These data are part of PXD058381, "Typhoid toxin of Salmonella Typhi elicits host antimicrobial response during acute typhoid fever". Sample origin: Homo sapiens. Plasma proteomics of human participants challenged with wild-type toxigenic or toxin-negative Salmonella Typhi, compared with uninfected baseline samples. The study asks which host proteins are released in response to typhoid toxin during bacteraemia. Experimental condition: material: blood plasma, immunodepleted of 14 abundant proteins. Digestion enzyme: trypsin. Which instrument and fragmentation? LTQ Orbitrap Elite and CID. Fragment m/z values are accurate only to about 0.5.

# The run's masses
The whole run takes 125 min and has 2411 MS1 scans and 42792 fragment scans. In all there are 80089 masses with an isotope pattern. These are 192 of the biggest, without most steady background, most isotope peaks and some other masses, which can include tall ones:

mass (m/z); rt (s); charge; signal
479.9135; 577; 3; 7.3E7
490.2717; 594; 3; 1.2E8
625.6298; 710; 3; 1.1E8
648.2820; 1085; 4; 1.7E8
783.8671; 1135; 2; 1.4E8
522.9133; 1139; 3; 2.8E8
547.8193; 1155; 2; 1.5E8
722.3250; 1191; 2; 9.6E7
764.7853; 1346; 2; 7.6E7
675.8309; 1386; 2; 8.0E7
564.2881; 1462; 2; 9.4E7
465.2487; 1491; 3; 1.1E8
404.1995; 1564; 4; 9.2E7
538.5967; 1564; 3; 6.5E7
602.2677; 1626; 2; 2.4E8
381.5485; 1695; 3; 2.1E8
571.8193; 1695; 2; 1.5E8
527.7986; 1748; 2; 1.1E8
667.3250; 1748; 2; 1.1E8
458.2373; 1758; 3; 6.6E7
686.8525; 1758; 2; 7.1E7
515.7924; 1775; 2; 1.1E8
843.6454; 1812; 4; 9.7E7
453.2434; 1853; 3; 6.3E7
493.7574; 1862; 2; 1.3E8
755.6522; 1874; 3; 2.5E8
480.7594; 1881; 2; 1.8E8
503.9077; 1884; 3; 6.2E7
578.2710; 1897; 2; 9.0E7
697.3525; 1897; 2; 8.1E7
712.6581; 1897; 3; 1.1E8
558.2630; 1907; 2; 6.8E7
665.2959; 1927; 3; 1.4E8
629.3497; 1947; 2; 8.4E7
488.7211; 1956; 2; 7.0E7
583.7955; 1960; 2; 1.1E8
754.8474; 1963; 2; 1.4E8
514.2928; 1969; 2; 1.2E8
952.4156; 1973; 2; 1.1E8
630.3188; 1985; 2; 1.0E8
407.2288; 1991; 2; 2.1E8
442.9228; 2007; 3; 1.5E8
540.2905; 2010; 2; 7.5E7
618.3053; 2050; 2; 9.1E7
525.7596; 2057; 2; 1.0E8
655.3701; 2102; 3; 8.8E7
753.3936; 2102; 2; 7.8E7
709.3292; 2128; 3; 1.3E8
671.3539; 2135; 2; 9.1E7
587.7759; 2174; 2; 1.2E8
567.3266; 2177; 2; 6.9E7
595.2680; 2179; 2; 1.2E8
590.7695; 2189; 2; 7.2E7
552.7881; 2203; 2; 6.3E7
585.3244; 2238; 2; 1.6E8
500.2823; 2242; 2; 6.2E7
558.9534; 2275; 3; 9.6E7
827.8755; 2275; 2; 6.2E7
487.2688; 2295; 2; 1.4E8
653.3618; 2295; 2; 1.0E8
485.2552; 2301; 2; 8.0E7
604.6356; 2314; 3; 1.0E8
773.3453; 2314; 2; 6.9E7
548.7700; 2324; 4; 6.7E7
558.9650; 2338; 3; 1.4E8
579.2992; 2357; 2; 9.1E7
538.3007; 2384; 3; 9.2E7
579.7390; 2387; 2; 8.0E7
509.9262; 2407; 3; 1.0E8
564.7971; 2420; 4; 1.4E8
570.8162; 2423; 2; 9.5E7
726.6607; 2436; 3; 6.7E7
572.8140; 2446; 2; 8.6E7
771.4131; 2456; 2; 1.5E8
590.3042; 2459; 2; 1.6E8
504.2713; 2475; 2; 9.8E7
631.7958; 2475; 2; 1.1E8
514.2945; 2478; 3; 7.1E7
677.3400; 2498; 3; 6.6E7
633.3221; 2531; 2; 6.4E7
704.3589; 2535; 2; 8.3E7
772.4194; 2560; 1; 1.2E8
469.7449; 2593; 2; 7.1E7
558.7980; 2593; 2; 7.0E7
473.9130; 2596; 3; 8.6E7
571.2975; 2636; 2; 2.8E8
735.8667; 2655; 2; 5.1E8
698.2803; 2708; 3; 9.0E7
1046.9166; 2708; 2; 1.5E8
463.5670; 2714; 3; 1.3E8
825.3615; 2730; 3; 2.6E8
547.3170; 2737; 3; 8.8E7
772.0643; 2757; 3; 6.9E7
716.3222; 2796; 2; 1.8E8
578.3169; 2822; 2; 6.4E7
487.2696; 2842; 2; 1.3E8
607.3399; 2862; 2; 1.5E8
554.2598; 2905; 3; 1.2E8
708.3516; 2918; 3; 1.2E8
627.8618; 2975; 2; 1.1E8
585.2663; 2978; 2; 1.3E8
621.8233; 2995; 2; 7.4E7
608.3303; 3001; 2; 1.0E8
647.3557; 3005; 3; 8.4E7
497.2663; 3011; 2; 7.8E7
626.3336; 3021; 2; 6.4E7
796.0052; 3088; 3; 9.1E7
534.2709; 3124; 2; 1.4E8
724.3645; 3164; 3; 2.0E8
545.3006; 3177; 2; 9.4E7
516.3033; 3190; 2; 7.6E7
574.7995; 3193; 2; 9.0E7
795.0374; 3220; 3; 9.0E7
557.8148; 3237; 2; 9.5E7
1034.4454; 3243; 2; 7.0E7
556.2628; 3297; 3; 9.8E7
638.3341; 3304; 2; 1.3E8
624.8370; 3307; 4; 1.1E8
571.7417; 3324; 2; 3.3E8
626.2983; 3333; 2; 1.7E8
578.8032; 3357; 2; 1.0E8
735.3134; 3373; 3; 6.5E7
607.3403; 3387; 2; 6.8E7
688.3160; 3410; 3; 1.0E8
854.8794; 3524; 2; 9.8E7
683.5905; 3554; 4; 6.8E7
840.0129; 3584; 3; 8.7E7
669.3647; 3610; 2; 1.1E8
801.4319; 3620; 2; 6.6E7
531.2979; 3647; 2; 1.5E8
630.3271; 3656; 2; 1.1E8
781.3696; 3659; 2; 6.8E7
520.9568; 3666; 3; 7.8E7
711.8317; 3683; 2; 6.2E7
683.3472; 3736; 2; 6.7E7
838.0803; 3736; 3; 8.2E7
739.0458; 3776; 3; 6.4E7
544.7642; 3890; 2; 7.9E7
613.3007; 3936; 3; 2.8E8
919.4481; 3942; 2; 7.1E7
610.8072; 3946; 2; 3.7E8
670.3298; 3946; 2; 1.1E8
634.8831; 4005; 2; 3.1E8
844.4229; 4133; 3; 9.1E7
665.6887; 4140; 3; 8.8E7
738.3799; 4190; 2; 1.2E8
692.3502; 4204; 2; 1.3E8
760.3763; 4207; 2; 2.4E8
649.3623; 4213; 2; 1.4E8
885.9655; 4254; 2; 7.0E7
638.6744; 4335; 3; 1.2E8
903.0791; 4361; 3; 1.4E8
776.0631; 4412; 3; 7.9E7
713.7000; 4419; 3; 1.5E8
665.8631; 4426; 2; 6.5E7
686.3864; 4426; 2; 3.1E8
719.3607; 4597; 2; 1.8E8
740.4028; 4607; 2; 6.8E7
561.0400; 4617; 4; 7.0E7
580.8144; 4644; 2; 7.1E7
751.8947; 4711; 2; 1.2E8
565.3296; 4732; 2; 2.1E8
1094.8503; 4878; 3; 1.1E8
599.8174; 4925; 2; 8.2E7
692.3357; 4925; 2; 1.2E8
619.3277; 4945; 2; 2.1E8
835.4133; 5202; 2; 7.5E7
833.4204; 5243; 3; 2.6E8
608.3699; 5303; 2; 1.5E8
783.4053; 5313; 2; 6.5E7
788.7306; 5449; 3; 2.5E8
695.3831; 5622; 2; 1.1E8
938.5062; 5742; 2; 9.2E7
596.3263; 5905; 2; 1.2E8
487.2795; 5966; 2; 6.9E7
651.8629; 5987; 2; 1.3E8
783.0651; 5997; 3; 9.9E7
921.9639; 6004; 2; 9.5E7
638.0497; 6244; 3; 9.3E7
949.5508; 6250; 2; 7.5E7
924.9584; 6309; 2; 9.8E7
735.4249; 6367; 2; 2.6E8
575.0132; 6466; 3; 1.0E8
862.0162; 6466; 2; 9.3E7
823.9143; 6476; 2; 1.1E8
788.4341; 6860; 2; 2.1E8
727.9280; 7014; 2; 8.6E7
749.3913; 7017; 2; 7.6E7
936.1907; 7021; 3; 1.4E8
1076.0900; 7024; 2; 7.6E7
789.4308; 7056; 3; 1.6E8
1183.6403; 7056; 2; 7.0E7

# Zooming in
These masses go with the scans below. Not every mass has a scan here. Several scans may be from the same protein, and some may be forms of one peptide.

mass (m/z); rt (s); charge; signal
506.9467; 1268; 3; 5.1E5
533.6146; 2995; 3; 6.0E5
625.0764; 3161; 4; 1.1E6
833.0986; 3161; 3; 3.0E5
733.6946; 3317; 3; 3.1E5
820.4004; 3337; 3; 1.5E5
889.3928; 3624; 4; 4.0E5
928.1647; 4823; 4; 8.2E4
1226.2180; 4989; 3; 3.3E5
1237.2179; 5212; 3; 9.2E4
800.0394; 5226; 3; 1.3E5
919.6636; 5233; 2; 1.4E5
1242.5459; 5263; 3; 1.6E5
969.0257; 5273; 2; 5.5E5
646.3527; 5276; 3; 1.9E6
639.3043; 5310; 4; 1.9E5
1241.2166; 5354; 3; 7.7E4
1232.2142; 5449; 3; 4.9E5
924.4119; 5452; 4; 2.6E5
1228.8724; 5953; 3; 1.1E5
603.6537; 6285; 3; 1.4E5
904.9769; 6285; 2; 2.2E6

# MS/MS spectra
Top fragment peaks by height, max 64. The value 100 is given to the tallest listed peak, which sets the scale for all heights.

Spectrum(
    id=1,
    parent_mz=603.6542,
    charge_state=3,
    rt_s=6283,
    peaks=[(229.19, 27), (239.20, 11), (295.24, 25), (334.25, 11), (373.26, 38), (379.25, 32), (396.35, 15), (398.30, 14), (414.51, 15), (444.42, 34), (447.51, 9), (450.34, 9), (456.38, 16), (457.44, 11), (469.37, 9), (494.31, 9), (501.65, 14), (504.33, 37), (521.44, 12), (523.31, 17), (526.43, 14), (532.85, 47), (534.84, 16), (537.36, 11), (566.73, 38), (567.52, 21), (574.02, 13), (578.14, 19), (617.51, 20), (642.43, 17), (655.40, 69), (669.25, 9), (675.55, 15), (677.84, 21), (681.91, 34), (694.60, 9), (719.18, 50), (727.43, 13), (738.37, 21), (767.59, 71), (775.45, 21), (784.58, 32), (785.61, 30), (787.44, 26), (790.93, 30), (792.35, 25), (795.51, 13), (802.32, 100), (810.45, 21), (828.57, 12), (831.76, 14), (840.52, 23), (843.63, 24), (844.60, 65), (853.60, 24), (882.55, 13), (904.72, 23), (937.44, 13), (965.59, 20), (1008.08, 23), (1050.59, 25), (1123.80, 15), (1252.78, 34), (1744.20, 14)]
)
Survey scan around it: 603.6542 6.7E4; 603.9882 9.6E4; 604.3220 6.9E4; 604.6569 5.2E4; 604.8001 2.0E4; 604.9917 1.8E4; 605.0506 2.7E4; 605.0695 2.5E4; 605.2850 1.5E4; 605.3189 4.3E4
Top hit: NQGILEFYGDDIALLK
Estimated confidence: high, 99%
Peaks accounted for: y3 373.26, y4 444.42, y7 787.44, y8 844.60, y9++ 504.33, y10++ 578.14, y11++ 642.43, b5 526.43, b6 655.40, b7 802.32, b8 965.59, b11 1252.78, b13++ 719.18

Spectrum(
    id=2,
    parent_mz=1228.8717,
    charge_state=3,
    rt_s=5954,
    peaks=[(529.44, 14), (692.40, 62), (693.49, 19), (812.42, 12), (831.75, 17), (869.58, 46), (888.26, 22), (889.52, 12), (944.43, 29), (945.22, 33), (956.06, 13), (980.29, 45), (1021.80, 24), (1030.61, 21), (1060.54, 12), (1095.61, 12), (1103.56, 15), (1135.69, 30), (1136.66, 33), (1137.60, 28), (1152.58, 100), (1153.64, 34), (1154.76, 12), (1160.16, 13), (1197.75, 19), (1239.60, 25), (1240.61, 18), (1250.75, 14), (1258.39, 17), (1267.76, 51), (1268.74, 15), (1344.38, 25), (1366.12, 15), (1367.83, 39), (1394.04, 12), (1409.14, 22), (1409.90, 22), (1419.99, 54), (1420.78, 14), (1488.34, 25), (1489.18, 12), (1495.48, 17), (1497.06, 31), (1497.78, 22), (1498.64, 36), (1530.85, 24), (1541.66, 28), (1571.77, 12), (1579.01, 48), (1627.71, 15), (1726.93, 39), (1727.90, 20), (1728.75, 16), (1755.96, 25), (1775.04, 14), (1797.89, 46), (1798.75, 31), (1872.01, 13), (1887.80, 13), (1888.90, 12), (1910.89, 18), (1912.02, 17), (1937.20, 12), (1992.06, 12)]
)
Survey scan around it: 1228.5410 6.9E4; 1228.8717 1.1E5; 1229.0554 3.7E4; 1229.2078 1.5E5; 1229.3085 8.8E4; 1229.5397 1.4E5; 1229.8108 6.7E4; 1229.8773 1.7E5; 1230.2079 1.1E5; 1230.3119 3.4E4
Top hit: ADDKVYPGEQYTYMLLATEEQSPGEGDGNC[Trioxidation]VTR
Estimated confidence: medium, 80%
Competing matches: something unlisted (very low, 20%)
Peaks accounted for: y7 812.42, y8 869.58, y11 1152.58, y12 1239.60, y16 1726.93, y17 1797.89, y18 1910.89, y18++ 956.06, y25++ 1419.99, y28++ 1579.01, b5 529.44, b6 692.40, b10 1103.56, b13 1530.85, b14++ 831.75, b15 1775.04, b15++ 888.26, b16++ 944.43, b17++ 980.29, b18++ 1030.61, b24++ 1344.38, b32++ 1755.96, y11-NH3 1135.69, y27-H2O++ 1488.34, b18-H2O++ 1021.80, b22-H2O++ 1258.39, y13 or b12 1367.83, y14 or y27++ 1497.06, b6 isotope 693.49, y11 isotope 1153.64, y12 isotope 1240.61, y16 isotope 1727.90, y17 isotope 1798.75, y18 isotope 1912.02

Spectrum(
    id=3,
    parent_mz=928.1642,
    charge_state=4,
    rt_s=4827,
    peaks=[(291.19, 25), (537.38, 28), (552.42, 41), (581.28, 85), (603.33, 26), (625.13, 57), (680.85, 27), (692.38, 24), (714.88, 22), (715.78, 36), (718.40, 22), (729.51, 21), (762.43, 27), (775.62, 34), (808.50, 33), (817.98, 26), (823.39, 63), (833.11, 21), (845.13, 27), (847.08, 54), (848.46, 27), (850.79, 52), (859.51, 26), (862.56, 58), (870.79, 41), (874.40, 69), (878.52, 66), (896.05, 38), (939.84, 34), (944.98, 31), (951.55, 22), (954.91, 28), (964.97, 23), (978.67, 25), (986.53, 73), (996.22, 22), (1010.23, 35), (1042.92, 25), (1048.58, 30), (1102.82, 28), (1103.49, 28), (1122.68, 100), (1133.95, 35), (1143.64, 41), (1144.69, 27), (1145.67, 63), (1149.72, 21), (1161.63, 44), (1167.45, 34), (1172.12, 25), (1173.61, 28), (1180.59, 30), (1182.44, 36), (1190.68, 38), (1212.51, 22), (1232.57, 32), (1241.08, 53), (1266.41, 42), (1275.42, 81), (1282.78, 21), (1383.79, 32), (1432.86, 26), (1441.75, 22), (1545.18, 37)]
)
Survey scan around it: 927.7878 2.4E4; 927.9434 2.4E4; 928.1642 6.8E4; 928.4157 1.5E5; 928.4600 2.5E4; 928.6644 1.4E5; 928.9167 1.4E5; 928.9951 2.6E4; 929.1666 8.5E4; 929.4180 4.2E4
Top hit: unassigned

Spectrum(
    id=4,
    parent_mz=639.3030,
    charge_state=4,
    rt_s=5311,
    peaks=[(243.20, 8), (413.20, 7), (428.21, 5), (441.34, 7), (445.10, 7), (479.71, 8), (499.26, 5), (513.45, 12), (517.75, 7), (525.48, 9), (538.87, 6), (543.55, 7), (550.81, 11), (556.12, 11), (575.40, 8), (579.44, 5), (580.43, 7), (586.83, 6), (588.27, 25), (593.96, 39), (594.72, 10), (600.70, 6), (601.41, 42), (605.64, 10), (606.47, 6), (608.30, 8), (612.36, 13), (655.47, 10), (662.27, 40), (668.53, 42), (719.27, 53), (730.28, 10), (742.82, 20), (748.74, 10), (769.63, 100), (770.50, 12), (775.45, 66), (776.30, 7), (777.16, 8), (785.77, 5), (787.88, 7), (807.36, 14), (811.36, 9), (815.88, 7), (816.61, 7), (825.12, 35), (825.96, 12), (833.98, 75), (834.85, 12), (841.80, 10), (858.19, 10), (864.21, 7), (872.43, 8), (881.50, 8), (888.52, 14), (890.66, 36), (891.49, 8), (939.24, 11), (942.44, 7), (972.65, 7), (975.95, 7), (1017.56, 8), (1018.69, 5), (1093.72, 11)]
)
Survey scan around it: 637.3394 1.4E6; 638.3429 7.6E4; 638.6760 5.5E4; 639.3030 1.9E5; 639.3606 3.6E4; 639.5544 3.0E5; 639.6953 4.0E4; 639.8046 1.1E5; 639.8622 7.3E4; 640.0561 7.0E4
Top hit: [Formyl]-HYYIGIIETTWDYASDHGEKK
Estimated confidence: medium, 80%
Competing matches: something unlisted (very low, 20%)
Peaks accounted for: y10++ 575.40, y11++ 668.53, y12++ 719.27, y13++ 769.63, y13+++ 513.45, y14++ 833.98, y15++ 890.66, y15+++ 593.96, y19+++ 742.82, b5 662.27, b6 775.45, b7 888.52, b8 1017.56, y5-H2O 580.43, y14-H2O++ 825.12, b10-H2O++ 601.41, b6 isotope 776.30, b8 isotope 1018.69

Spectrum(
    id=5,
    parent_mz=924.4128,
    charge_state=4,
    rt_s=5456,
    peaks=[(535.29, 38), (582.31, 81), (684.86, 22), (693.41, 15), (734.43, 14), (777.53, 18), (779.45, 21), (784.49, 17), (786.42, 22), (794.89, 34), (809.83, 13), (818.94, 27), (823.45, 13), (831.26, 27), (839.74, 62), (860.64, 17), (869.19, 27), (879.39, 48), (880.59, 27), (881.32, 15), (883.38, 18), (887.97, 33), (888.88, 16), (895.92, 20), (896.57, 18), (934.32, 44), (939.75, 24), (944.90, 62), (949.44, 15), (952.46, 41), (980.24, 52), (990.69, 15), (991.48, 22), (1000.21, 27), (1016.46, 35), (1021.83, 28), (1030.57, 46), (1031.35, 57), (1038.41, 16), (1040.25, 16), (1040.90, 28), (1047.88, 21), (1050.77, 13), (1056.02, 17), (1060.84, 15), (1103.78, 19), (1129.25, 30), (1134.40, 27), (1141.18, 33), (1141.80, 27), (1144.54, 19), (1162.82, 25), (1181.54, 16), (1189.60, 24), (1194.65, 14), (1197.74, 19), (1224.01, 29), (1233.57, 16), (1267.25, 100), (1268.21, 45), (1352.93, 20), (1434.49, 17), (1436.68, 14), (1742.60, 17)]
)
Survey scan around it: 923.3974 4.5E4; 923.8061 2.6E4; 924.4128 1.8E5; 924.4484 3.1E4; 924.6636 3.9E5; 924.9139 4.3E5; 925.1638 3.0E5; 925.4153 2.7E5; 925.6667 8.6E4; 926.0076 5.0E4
Top hit: ADDKVYPGEQYTYMLLATEEQSPGEGDGN[Deamidated]C[Carbamidomethyl]VTR
Estimated confidence: fairly high, 85%
Competing matches: something unlisted (very low, 15%)
Peaks accounted for: y4 535.29, y8 879.39, y16++ 869.19, b15++ 887.97, b16++ 944.90, b17++ 980.24, b18++ 1030.57, b21++ 1224.01, b22++ 1267.25, y11-H2O 1144.54

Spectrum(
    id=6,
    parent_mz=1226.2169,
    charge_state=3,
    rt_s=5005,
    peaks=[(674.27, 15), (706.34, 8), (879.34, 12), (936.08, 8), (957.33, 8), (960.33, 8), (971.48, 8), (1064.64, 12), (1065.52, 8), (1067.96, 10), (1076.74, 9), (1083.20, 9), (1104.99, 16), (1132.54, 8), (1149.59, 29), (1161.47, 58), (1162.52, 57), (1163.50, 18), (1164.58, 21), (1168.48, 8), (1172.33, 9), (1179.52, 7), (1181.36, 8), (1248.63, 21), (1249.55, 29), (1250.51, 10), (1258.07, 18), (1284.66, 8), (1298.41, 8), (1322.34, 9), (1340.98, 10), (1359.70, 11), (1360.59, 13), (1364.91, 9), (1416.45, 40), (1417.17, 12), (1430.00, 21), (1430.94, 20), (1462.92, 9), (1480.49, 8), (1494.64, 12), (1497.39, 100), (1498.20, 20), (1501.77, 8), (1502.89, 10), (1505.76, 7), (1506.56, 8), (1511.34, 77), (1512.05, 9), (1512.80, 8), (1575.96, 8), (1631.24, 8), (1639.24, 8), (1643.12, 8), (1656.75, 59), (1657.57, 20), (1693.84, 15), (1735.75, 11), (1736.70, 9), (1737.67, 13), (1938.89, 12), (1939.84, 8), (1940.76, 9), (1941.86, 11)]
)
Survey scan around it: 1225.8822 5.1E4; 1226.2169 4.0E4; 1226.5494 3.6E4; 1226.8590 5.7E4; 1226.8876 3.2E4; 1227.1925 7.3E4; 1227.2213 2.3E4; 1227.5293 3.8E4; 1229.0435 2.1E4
Top hit: ADDKVYPGEQ[Ammonia-loss]YTYMLLATEEQSPGEGDGNC[Carbamidomethyl]VTR
Estimated confidence: very low, 35%
Competing matches: something unlisted (medium, 65%)
Peaks accounted for: y6 706.34, y10 1064.64, y11 1161.47, y12 1248.63, y14 1505.76, y16 1735.75, y18++ 960.33, y25++ 1416.45, b11 1249.55, b16++ 936.08, b17++ 971.48, y13-NH3 1359.70, b6-H2O 674.27, y10 isotope 1065.52, b11 isotope 1250.51, y16 isotope 1736.70

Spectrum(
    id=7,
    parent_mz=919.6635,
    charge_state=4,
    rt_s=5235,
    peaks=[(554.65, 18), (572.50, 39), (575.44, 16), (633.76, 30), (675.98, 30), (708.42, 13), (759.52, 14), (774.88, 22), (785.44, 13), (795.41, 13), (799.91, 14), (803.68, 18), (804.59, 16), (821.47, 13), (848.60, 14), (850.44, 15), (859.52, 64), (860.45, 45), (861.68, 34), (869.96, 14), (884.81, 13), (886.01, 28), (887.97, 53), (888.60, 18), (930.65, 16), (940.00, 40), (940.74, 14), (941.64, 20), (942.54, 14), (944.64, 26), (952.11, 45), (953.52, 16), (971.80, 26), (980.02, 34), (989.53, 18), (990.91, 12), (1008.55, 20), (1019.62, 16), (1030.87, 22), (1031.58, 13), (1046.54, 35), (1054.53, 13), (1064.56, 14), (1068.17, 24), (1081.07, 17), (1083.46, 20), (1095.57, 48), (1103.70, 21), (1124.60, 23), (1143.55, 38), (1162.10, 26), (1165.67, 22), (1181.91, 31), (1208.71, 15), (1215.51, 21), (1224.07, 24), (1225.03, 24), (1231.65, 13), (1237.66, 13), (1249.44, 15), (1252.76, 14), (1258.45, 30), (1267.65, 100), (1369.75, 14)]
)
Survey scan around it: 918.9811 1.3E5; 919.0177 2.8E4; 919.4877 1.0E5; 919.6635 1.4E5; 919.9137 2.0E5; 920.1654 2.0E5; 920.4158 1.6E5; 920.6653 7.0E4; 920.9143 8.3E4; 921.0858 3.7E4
Top hit: ADDKVYPGEQYTYMLLATEEQSPGEGD[Dehydrated]GNC[Carbamidomethyl]VTR
Estimated confidence: very low, 25%
Competing matches: ADDKVYPGEQYTYMLLATEEQSPGEGDGNC[Carbamidomethyl]VT[Dehydrated]R (very low, 15%); something unlisted (low, 60%)
Same sequence; the site is what is uncertain.
Peaks accounted for (first sequence): y9 989.53, y10 1046.54, y11 1143.55, y11++ 572.50, y16++ 859.52, b10 1103.70, b11++ 633.76, b15++ 887.97, b16++ 944.64, b17++ 980.02, b18++ 1030.87, y7-H2O 785.44

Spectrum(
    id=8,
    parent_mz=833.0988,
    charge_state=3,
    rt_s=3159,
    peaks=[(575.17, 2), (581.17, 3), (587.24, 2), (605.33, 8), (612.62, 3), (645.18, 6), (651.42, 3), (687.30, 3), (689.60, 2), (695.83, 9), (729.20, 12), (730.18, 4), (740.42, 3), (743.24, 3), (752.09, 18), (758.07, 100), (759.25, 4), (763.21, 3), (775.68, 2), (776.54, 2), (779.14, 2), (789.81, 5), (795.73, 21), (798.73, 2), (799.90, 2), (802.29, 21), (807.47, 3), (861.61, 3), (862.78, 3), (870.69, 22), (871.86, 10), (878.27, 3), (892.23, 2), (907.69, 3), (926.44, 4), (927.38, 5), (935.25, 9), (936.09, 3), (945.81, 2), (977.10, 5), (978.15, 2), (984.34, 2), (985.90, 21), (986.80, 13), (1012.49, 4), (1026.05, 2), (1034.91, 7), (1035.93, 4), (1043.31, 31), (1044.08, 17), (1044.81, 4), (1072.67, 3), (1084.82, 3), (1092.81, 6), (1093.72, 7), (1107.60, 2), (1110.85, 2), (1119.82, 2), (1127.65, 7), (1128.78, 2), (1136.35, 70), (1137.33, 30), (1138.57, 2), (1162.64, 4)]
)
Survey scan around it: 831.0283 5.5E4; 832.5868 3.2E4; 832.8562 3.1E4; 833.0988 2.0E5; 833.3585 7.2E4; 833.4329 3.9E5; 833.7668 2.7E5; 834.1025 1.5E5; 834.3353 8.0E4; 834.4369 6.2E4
Top hit: LISVDTEHSNIYLQNGPDRIGR
Estimated confidence: high, 99%
Peaks accounted for: y9 1012.49, y14++ 802.29, y15++ 870.69, y16++ 935.25, y17++ 985.90, y18++ 1043.31, y18+++ 695.83, y20++ 1136.35, y21+++ 795.73, b7-H2O 740.42, y20+++ or y13++ 758.07

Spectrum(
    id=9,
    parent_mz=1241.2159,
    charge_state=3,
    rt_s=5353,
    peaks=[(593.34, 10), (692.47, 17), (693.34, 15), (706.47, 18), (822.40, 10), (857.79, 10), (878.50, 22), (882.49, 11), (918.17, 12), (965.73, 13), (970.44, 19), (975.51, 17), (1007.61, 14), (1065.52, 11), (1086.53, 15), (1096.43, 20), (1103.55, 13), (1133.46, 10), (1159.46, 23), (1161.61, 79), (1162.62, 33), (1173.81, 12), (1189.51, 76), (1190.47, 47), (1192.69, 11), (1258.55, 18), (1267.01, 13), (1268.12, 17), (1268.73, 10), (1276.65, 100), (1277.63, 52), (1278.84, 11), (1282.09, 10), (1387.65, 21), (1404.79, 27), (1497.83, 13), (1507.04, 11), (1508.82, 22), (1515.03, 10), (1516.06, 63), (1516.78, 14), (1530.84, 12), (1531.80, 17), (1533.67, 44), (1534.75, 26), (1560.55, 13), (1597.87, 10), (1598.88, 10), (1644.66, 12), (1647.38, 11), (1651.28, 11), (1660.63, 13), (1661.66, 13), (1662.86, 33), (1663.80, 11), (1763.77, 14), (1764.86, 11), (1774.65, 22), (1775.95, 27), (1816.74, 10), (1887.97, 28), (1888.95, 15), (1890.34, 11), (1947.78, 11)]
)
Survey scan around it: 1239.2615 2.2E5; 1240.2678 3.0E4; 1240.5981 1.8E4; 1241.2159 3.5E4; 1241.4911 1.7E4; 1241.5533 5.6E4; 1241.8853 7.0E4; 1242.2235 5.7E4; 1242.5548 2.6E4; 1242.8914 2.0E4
Top hit: ADDKVYPGEQYTYMLLATEEQS[Formyl]PGEGDGNC[Carbamidomethyl]VTR
Estimated confidence: fairly high, 85%
Competing matches: something unlisted (very low, 15%)
Peaks accounted for: y6 706.47, y8 878.50, y9 1007.61, y11 1161.61, y12 1276.65, y13 1404.79, y14 1533.67, y15 1662.86, y16 1763.77, y16++ 882.49, y17++ 918.17, y27++ 1516.06, b6 692.47, b9 975.51, b10 1103.55, b13 1530.84, b16 1887.97, b27++ 1508.82, b32++ 1774.65, y13-NH3 1387.65, y11 isotope 1162.62, y12 isotope 1277.63, y14 isotope 1534.75, y15 isotope 1663.80, y16 isotope 1764.86, b16 isotope 1888.95

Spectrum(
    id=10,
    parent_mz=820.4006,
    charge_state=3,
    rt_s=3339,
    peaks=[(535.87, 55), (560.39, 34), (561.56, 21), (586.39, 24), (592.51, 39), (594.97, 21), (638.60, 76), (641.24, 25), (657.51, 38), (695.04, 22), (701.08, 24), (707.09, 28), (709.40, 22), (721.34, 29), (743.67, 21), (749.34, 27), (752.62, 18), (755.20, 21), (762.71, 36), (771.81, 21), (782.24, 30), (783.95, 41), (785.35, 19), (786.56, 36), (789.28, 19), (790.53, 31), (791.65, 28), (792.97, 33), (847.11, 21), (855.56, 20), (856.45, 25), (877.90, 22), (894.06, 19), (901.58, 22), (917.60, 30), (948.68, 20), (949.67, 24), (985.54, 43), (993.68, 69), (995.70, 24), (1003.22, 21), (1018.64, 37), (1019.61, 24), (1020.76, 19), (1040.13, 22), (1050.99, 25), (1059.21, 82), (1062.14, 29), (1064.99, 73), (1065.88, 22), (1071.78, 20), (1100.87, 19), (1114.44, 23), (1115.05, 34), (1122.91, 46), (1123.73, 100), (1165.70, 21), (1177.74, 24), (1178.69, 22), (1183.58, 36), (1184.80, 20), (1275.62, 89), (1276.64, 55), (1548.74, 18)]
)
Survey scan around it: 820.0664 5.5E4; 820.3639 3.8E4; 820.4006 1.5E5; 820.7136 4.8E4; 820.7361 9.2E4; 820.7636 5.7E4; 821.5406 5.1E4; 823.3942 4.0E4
Top hit: M[Oxidation]STHARPIC[Carbamidomethyl]LPC[Carbamidomethyl]TMEANLALR with an M+1 precursor
Estimated confidence: fairly high, 85%
Competing matches: something unlisted (very low, 15%)
Peaks accounted for: y5 586.39, y6 657.51, y7 786.56, y8 917.60, y9 1018.64, y11 1275.62, y11++ 638.60, y12++ 695.04, y13 1548.74, y17++ 993.68, y18++ 1062.14, b9++ 535.87, b10 1183.58, b10++ 592.51, b11++ 641.24, b15++ 901.58, b18+++ 701.08, b10-H2O 1165.70, y9 isotope 1019.61, y11 isotope 1276.64

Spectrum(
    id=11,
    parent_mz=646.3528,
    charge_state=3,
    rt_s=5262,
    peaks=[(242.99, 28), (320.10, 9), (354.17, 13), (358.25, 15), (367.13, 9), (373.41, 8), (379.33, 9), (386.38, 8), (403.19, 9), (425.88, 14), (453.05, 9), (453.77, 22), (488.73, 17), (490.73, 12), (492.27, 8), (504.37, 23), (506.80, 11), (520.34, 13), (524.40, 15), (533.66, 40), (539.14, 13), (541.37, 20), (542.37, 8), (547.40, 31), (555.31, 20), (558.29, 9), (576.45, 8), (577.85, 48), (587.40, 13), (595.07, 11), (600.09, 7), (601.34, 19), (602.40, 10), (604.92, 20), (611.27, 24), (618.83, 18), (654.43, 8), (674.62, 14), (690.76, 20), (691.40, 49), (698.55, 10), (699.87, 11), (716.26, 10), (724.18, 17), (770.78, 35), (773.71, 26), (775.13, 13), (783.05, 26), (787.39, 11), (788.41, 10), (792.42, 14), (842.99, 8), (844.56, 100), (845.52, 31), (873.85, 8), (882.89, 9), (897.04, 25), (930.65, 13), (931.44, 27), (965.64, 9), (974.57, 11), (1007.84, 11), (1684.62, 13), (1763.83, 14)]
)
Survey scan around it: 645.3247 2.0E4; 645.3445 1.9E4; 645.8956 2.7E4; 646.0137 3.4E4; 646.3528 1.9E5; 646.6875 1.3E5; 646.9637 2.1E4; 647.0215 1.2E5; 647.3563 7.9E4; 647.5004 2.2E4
Against scan 1, this peptide measures about 128.10 Da heavier. Recurring here: scan 1's y3, y7, y8, y9++ and y10++. Moved by the same mass, divided by the ion's charge: scan 1's b5 to 654.43 (b6 here), b7 to 930.65 (b8 here), b13++ to 783.05 (b14++ here).
Top hit: KNQGILEFYGDDIALLK
Estimated confidence: high, 99%
Peaks accounted for: y3 373.41, y7 787.39, y8 844.56, y9++ 504.37, y10++ 577.85, b2 242.99, b5 541.37, b6 654.43, b8 930.65, b9++ 547.40, b12++ 690.76, b14++ 783.05, b3-NH3 354.17, b5 isotope 542.37, y8 isotope 845.52

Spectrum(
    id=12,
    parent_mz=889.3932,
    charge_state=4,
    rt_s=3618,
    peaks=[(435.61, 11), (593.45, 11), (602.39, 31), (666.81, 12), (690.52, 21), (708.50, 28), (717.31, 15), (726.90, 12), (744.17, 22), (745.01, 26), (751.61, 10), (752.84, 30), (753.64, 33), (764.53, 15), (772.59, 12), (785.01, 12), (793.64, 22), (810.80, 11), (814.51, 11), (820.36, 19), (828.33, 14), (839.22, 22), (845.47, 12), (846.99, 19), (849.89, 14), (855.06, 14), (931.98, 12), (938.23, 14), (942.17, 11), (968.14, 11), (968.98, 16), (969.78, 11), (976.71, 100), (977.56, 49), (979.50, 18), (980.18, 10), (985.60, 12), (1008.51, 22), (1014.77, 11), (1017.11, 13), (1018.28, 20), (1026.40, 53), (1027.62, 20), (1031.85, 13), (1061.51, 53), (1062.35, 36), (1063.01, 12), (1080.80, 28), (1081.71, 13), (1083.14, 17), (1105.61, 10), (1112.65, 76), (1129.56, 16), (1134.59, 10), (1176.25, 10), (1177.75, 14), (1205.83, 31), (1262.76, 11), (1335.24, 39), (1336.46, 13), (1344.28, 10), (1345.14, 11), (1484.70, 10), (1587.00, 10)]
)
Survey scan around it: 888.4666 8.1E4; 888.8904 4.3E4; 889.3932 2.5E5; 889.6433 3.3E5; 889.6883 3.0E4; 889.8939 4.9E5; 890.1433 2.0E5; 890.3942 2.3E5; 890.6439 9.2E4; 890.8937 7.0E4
Top hit: QC[Carbamidomethyl]RPN[Deamidated]GMWDGETAVC[Carbamidomethyl]DNGAGHC[Carbamidomethyl]PNPGISLGAVR
Estimated confidence: very low, 35%
Competing matches: something unlisted (medium, 65%)
Peaks accounted for: y6 602.39, y15++ 753.64, y17++ 839.22, y19++ 976.71, y20++ 1026.40, y21++ 1061.51, y23+++ 785.01, y25++ 1262.76, b7 845.47, b11++ 666.81, b12++ 717.31, b13++ 752.84, b7-NH3 828.33, y8 or b21+++ 772.59, y11 or b20-H2O++ 1080.80

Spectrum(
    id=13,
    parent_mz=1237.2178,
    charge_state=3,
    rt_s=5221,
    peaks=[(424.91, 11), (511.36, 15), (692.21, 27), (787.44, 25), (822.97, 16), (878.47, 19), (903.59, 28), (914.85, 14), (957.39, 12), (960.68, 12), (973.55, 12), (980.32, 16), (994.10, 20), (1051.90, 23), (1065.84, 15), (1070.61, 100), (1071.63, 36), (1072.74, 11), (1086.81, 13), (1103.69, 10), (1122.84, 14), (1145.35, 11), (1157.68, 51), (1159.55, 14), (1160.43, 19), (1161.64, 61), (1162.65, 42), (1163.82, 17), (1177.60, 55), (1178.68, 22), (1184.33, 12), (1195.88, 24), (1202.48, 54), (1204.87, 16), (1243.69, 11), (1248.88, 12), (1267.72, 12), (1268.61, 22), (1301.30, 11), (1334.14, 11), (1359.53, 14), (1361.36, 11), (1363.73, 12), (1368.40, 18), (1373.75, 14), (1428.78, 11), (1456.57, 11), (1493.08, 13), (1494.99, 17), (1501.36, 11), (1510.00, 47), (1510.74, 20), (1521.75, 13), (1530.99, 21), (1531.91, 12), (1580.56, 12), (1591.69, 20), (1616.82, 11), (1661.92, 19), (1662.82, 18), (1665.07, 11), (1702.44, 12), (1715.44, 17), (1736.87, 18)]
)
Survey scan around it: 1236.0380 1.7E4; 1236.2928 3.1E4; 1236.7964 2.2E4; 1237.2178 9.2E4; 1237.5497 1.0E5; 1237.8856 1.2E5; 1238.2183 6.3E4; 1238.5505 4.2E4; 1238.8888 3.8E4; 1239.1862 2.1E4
Top hit: unknown

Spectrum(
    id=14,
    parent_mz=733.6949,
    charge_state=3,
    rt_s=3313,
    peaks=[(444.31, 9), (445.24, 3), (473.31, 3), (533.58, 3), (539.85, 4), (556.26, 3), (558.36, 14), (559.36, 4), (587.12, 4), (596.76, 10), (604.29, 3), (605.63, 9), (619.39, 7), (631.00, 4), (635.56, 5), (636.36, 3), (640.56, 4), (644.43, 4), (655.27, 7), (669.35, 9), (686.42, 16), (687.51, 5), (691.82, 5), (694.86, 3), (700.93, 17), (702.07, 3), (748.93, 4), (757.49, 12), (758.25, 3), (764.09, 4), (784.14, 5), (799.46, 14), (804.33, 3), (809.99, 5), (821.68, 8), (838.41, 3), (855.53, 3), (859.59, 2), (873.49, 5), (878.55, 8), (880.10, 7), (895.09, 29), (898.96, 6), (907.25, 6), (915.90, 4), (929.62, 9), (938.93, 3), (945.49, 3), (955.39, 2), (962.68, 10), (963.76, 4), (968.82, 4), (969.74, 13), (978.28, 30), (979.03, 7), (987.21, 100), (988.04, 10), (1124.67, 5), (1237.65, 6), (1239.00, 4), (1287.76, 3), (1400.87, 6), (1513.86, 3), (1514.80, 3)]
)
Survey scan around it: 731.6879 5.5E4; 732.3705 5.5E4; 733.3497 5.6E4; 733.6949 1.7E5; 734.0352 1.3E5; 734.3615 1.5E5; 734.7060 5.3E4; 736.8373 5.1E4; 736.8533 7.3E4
Top hit: LIS[Formyl]VDTEHSNIYLQNGPDR
Estimated confidence: medium, 65%
Competing matches: [Formyl]-LISVDTEHSNIYLQNGPDR (very low, 20%); something unlisted (very low, 15%)
Same sequence; the site is what is uncertain.
Peaks accounted for (first sequence): y4 444.31, y5 558.36, y6 686.42, y7 799.46, y8 962.68, y15++ 880.10, y16++ 929.62, y17++ 987.21, b10 1124.67, b11 1237.65, b11++ 619.39, b12 1400.87, b12++ 700.93, b13 1513.86, b13++ 757.49, b14++ 821.68, b15++ 878.55, b16++ 907.25, y6-NH3 669.35, y8-NH3 945.49, y17-H2O++ 978.28, y4 isotope 445.24, y5 isotope 559.36, y6 isotope 687.51, y8 isotope 963.76, b13 isotope 1514.80

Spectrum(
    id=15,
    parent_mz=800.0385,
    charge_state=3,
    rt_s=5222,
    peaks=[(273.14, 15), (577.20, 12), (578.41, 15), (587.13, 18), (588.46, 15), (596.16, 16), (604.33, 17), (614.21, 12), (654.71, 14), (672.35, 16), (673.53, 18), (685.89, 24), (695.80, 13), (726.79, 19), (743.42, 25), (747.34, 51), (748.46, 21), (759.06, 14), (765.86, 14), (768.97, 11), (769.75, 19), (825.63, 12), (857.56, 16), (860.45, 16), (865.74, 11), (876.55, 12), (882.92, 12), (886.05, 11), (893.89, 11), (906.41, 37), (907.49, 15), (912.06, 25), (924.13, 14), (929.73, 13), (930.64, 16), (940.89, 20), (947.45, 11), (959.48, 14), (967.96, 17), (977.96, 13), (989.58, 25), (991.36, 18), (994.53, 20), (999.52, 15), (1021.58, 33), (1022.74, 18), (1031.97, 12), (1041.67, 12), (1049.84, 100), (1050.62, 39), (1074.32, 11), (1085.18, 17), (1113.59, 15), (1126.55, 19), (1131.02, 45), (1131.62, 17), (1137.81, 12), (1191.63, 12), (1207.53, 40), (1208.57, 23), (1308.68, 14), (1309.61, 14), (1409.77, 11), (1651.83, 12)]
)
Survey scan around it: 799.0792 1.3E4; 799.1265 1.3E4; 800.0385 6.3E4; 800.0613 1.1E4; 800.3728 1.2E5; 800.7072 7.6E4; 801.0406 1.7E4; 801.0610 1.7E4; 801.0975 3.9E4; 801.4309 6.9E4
Top hit: HYYIGIIETTWDYASDHGEK
Estimated confidence: high, 99%
Peaks accounted for: y6 672.35, y7 743.42, y8 906.41, y9 1021.58, y10 1207.53, y10++ 604.33, y11 1308.68, y11++ 654.71, y12 1409.77, y13++ 769.75, y14 1651.83, y15++ 882.92, y17++ 967.96, y18++ 1049.84, y19++ 1131.02, b4 577.20, b7 860.45, b8 989.58, b10 1191.63, b19++ 1126.55, a2 273.14, b6 or b12++ 747.34, y9 isotope 1022.74, y10 isotope 1208.57

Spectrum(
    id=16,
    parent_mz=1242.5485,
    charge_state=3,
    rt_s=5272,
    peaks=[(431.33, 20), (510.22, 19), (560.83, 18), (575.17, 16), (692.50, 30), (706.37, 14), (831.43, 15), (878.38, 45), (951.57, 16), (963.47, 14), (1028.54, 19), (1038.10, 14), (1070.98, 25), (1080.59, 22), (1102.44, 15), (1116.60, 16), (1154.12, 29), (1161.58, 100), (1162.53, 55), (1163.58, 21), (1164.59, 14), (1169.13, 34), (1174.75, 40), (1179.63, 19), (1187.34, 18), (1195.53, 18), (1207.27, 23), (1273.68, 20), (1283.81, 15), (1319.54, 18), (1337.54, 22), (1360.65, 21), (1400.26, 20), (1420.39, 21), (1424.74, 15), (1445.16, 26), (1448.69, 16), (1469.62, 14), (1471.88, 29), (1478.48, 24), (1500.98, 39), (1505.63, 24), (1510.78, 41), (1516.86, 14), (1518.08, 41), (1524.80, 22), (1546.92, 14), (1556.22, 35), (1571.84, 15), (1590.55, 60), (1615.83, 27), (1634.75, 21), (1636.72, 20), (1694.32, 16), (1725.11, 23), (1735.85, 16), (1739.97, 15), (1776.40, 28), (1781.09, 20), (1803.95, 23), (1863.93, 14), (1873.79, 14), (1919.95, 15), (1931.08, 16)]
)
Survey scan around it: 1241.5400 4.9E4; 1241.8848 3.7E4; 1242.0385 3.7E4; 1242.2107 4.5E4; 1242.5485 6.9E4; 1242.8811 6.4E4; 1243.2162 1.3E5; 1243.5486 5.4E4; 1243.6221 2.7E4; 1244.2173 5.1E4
Top hit: unidentified

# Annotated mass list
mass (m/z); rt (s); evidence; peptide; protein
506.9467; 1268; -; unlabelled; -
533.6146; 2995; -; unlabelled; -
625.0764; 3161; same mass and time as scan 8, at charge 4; LISVDTEHSNIYLQNGPDRIGR; CP
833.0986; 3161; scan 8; LISVDTEHSNIYLQNGPDRIGR; CP
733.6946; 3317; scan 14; LIS[Formyl]VDTEHSNIYLQNGPDR (site uncertain); CP
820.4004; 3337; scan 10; M[Oxidation]STHARPIC[Carbamidomethyl]LPC[Carbamidomethyl]TMEANLALR with an M+1 precursor; C2
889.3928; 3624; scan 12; QC[Carbamidomethyl]RPN[Deamidated]GMWDGETAVC[Carbamidomethyl]DNGAGHC[Carbamidomethyl]PNPGISLGAVR (only a guess); C2, if the peptide is right
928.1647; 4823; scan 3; unlabelled; -
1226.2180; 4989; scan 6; ADDKVYPGEQ[Ammonia-loss]YTYMLLATEEQSPGEGDGNC[Carbamidomethyl]VTR (only a guess); CP, if the peptide is right
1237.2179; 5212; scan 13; unlabelled; -
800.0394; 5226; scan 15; HYYIGIIETTWDYASDHGEK; CP
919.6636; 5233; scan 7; ADDKVYPGEQYTYMLLATEEQSPGEGD[Dehydrated]GNC[Carbamidomethyl]VTR (only a guess); CP, if the peptide is right
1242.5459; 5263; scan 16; unlabelled; -
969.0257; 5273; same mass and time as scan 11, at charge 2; KNQGILEFYGDDIALLK; C2
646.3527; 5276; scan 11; KNQGILEFYGDDIALLK; C2
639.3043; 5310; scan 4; [Formyl]-HYYIGIIETTWDYASDHGEKK (uncertain); CP, if the peptide is right
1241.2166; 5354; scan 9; ADDKVYPGEQYTYMLLATEEQS[Formyl]PGEGDGNC[Carbamidomethyl]VTR; CP
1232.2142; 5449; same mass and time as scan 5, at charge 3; ADDKVYPGEQYTYMLLATEEQSPGEGDGN[Deamidated]C[Carbamidomethyl]VTR; CP
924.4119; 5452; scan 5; ADDKVYPGEQYTYMLLATEEQSPGEGDGN[Deamidated]C[Carbamidomethyl]VTR; CP
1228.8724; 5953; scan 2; ADDKVYPGEQYTYMLLATEEQSPGEGDGNC[Trioxidation]VTR (uncertain); CP, if the peptide is right
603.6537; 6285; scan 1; NQGILEFYGDDIALLK; C2
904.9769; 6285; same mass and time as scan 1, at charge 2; NQGILEFYGDDIALLK; C2

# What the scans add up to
- Scans 1, 10 and 11: 3 peptides of Complement C2 (C2, P06681). These scans cover residues 550-566 and 573-593 of its 752 residues. Scan 12 may belong here too.
- Scans 5, 8, 9, 14 and 15: 4 peptides of Ceruloplasmin (CP, P00450). These scans cover residues 23-42, 44-65 and 145-177 of its 1065 residues. Scans 2, 4, 6 and 7 may belong here too.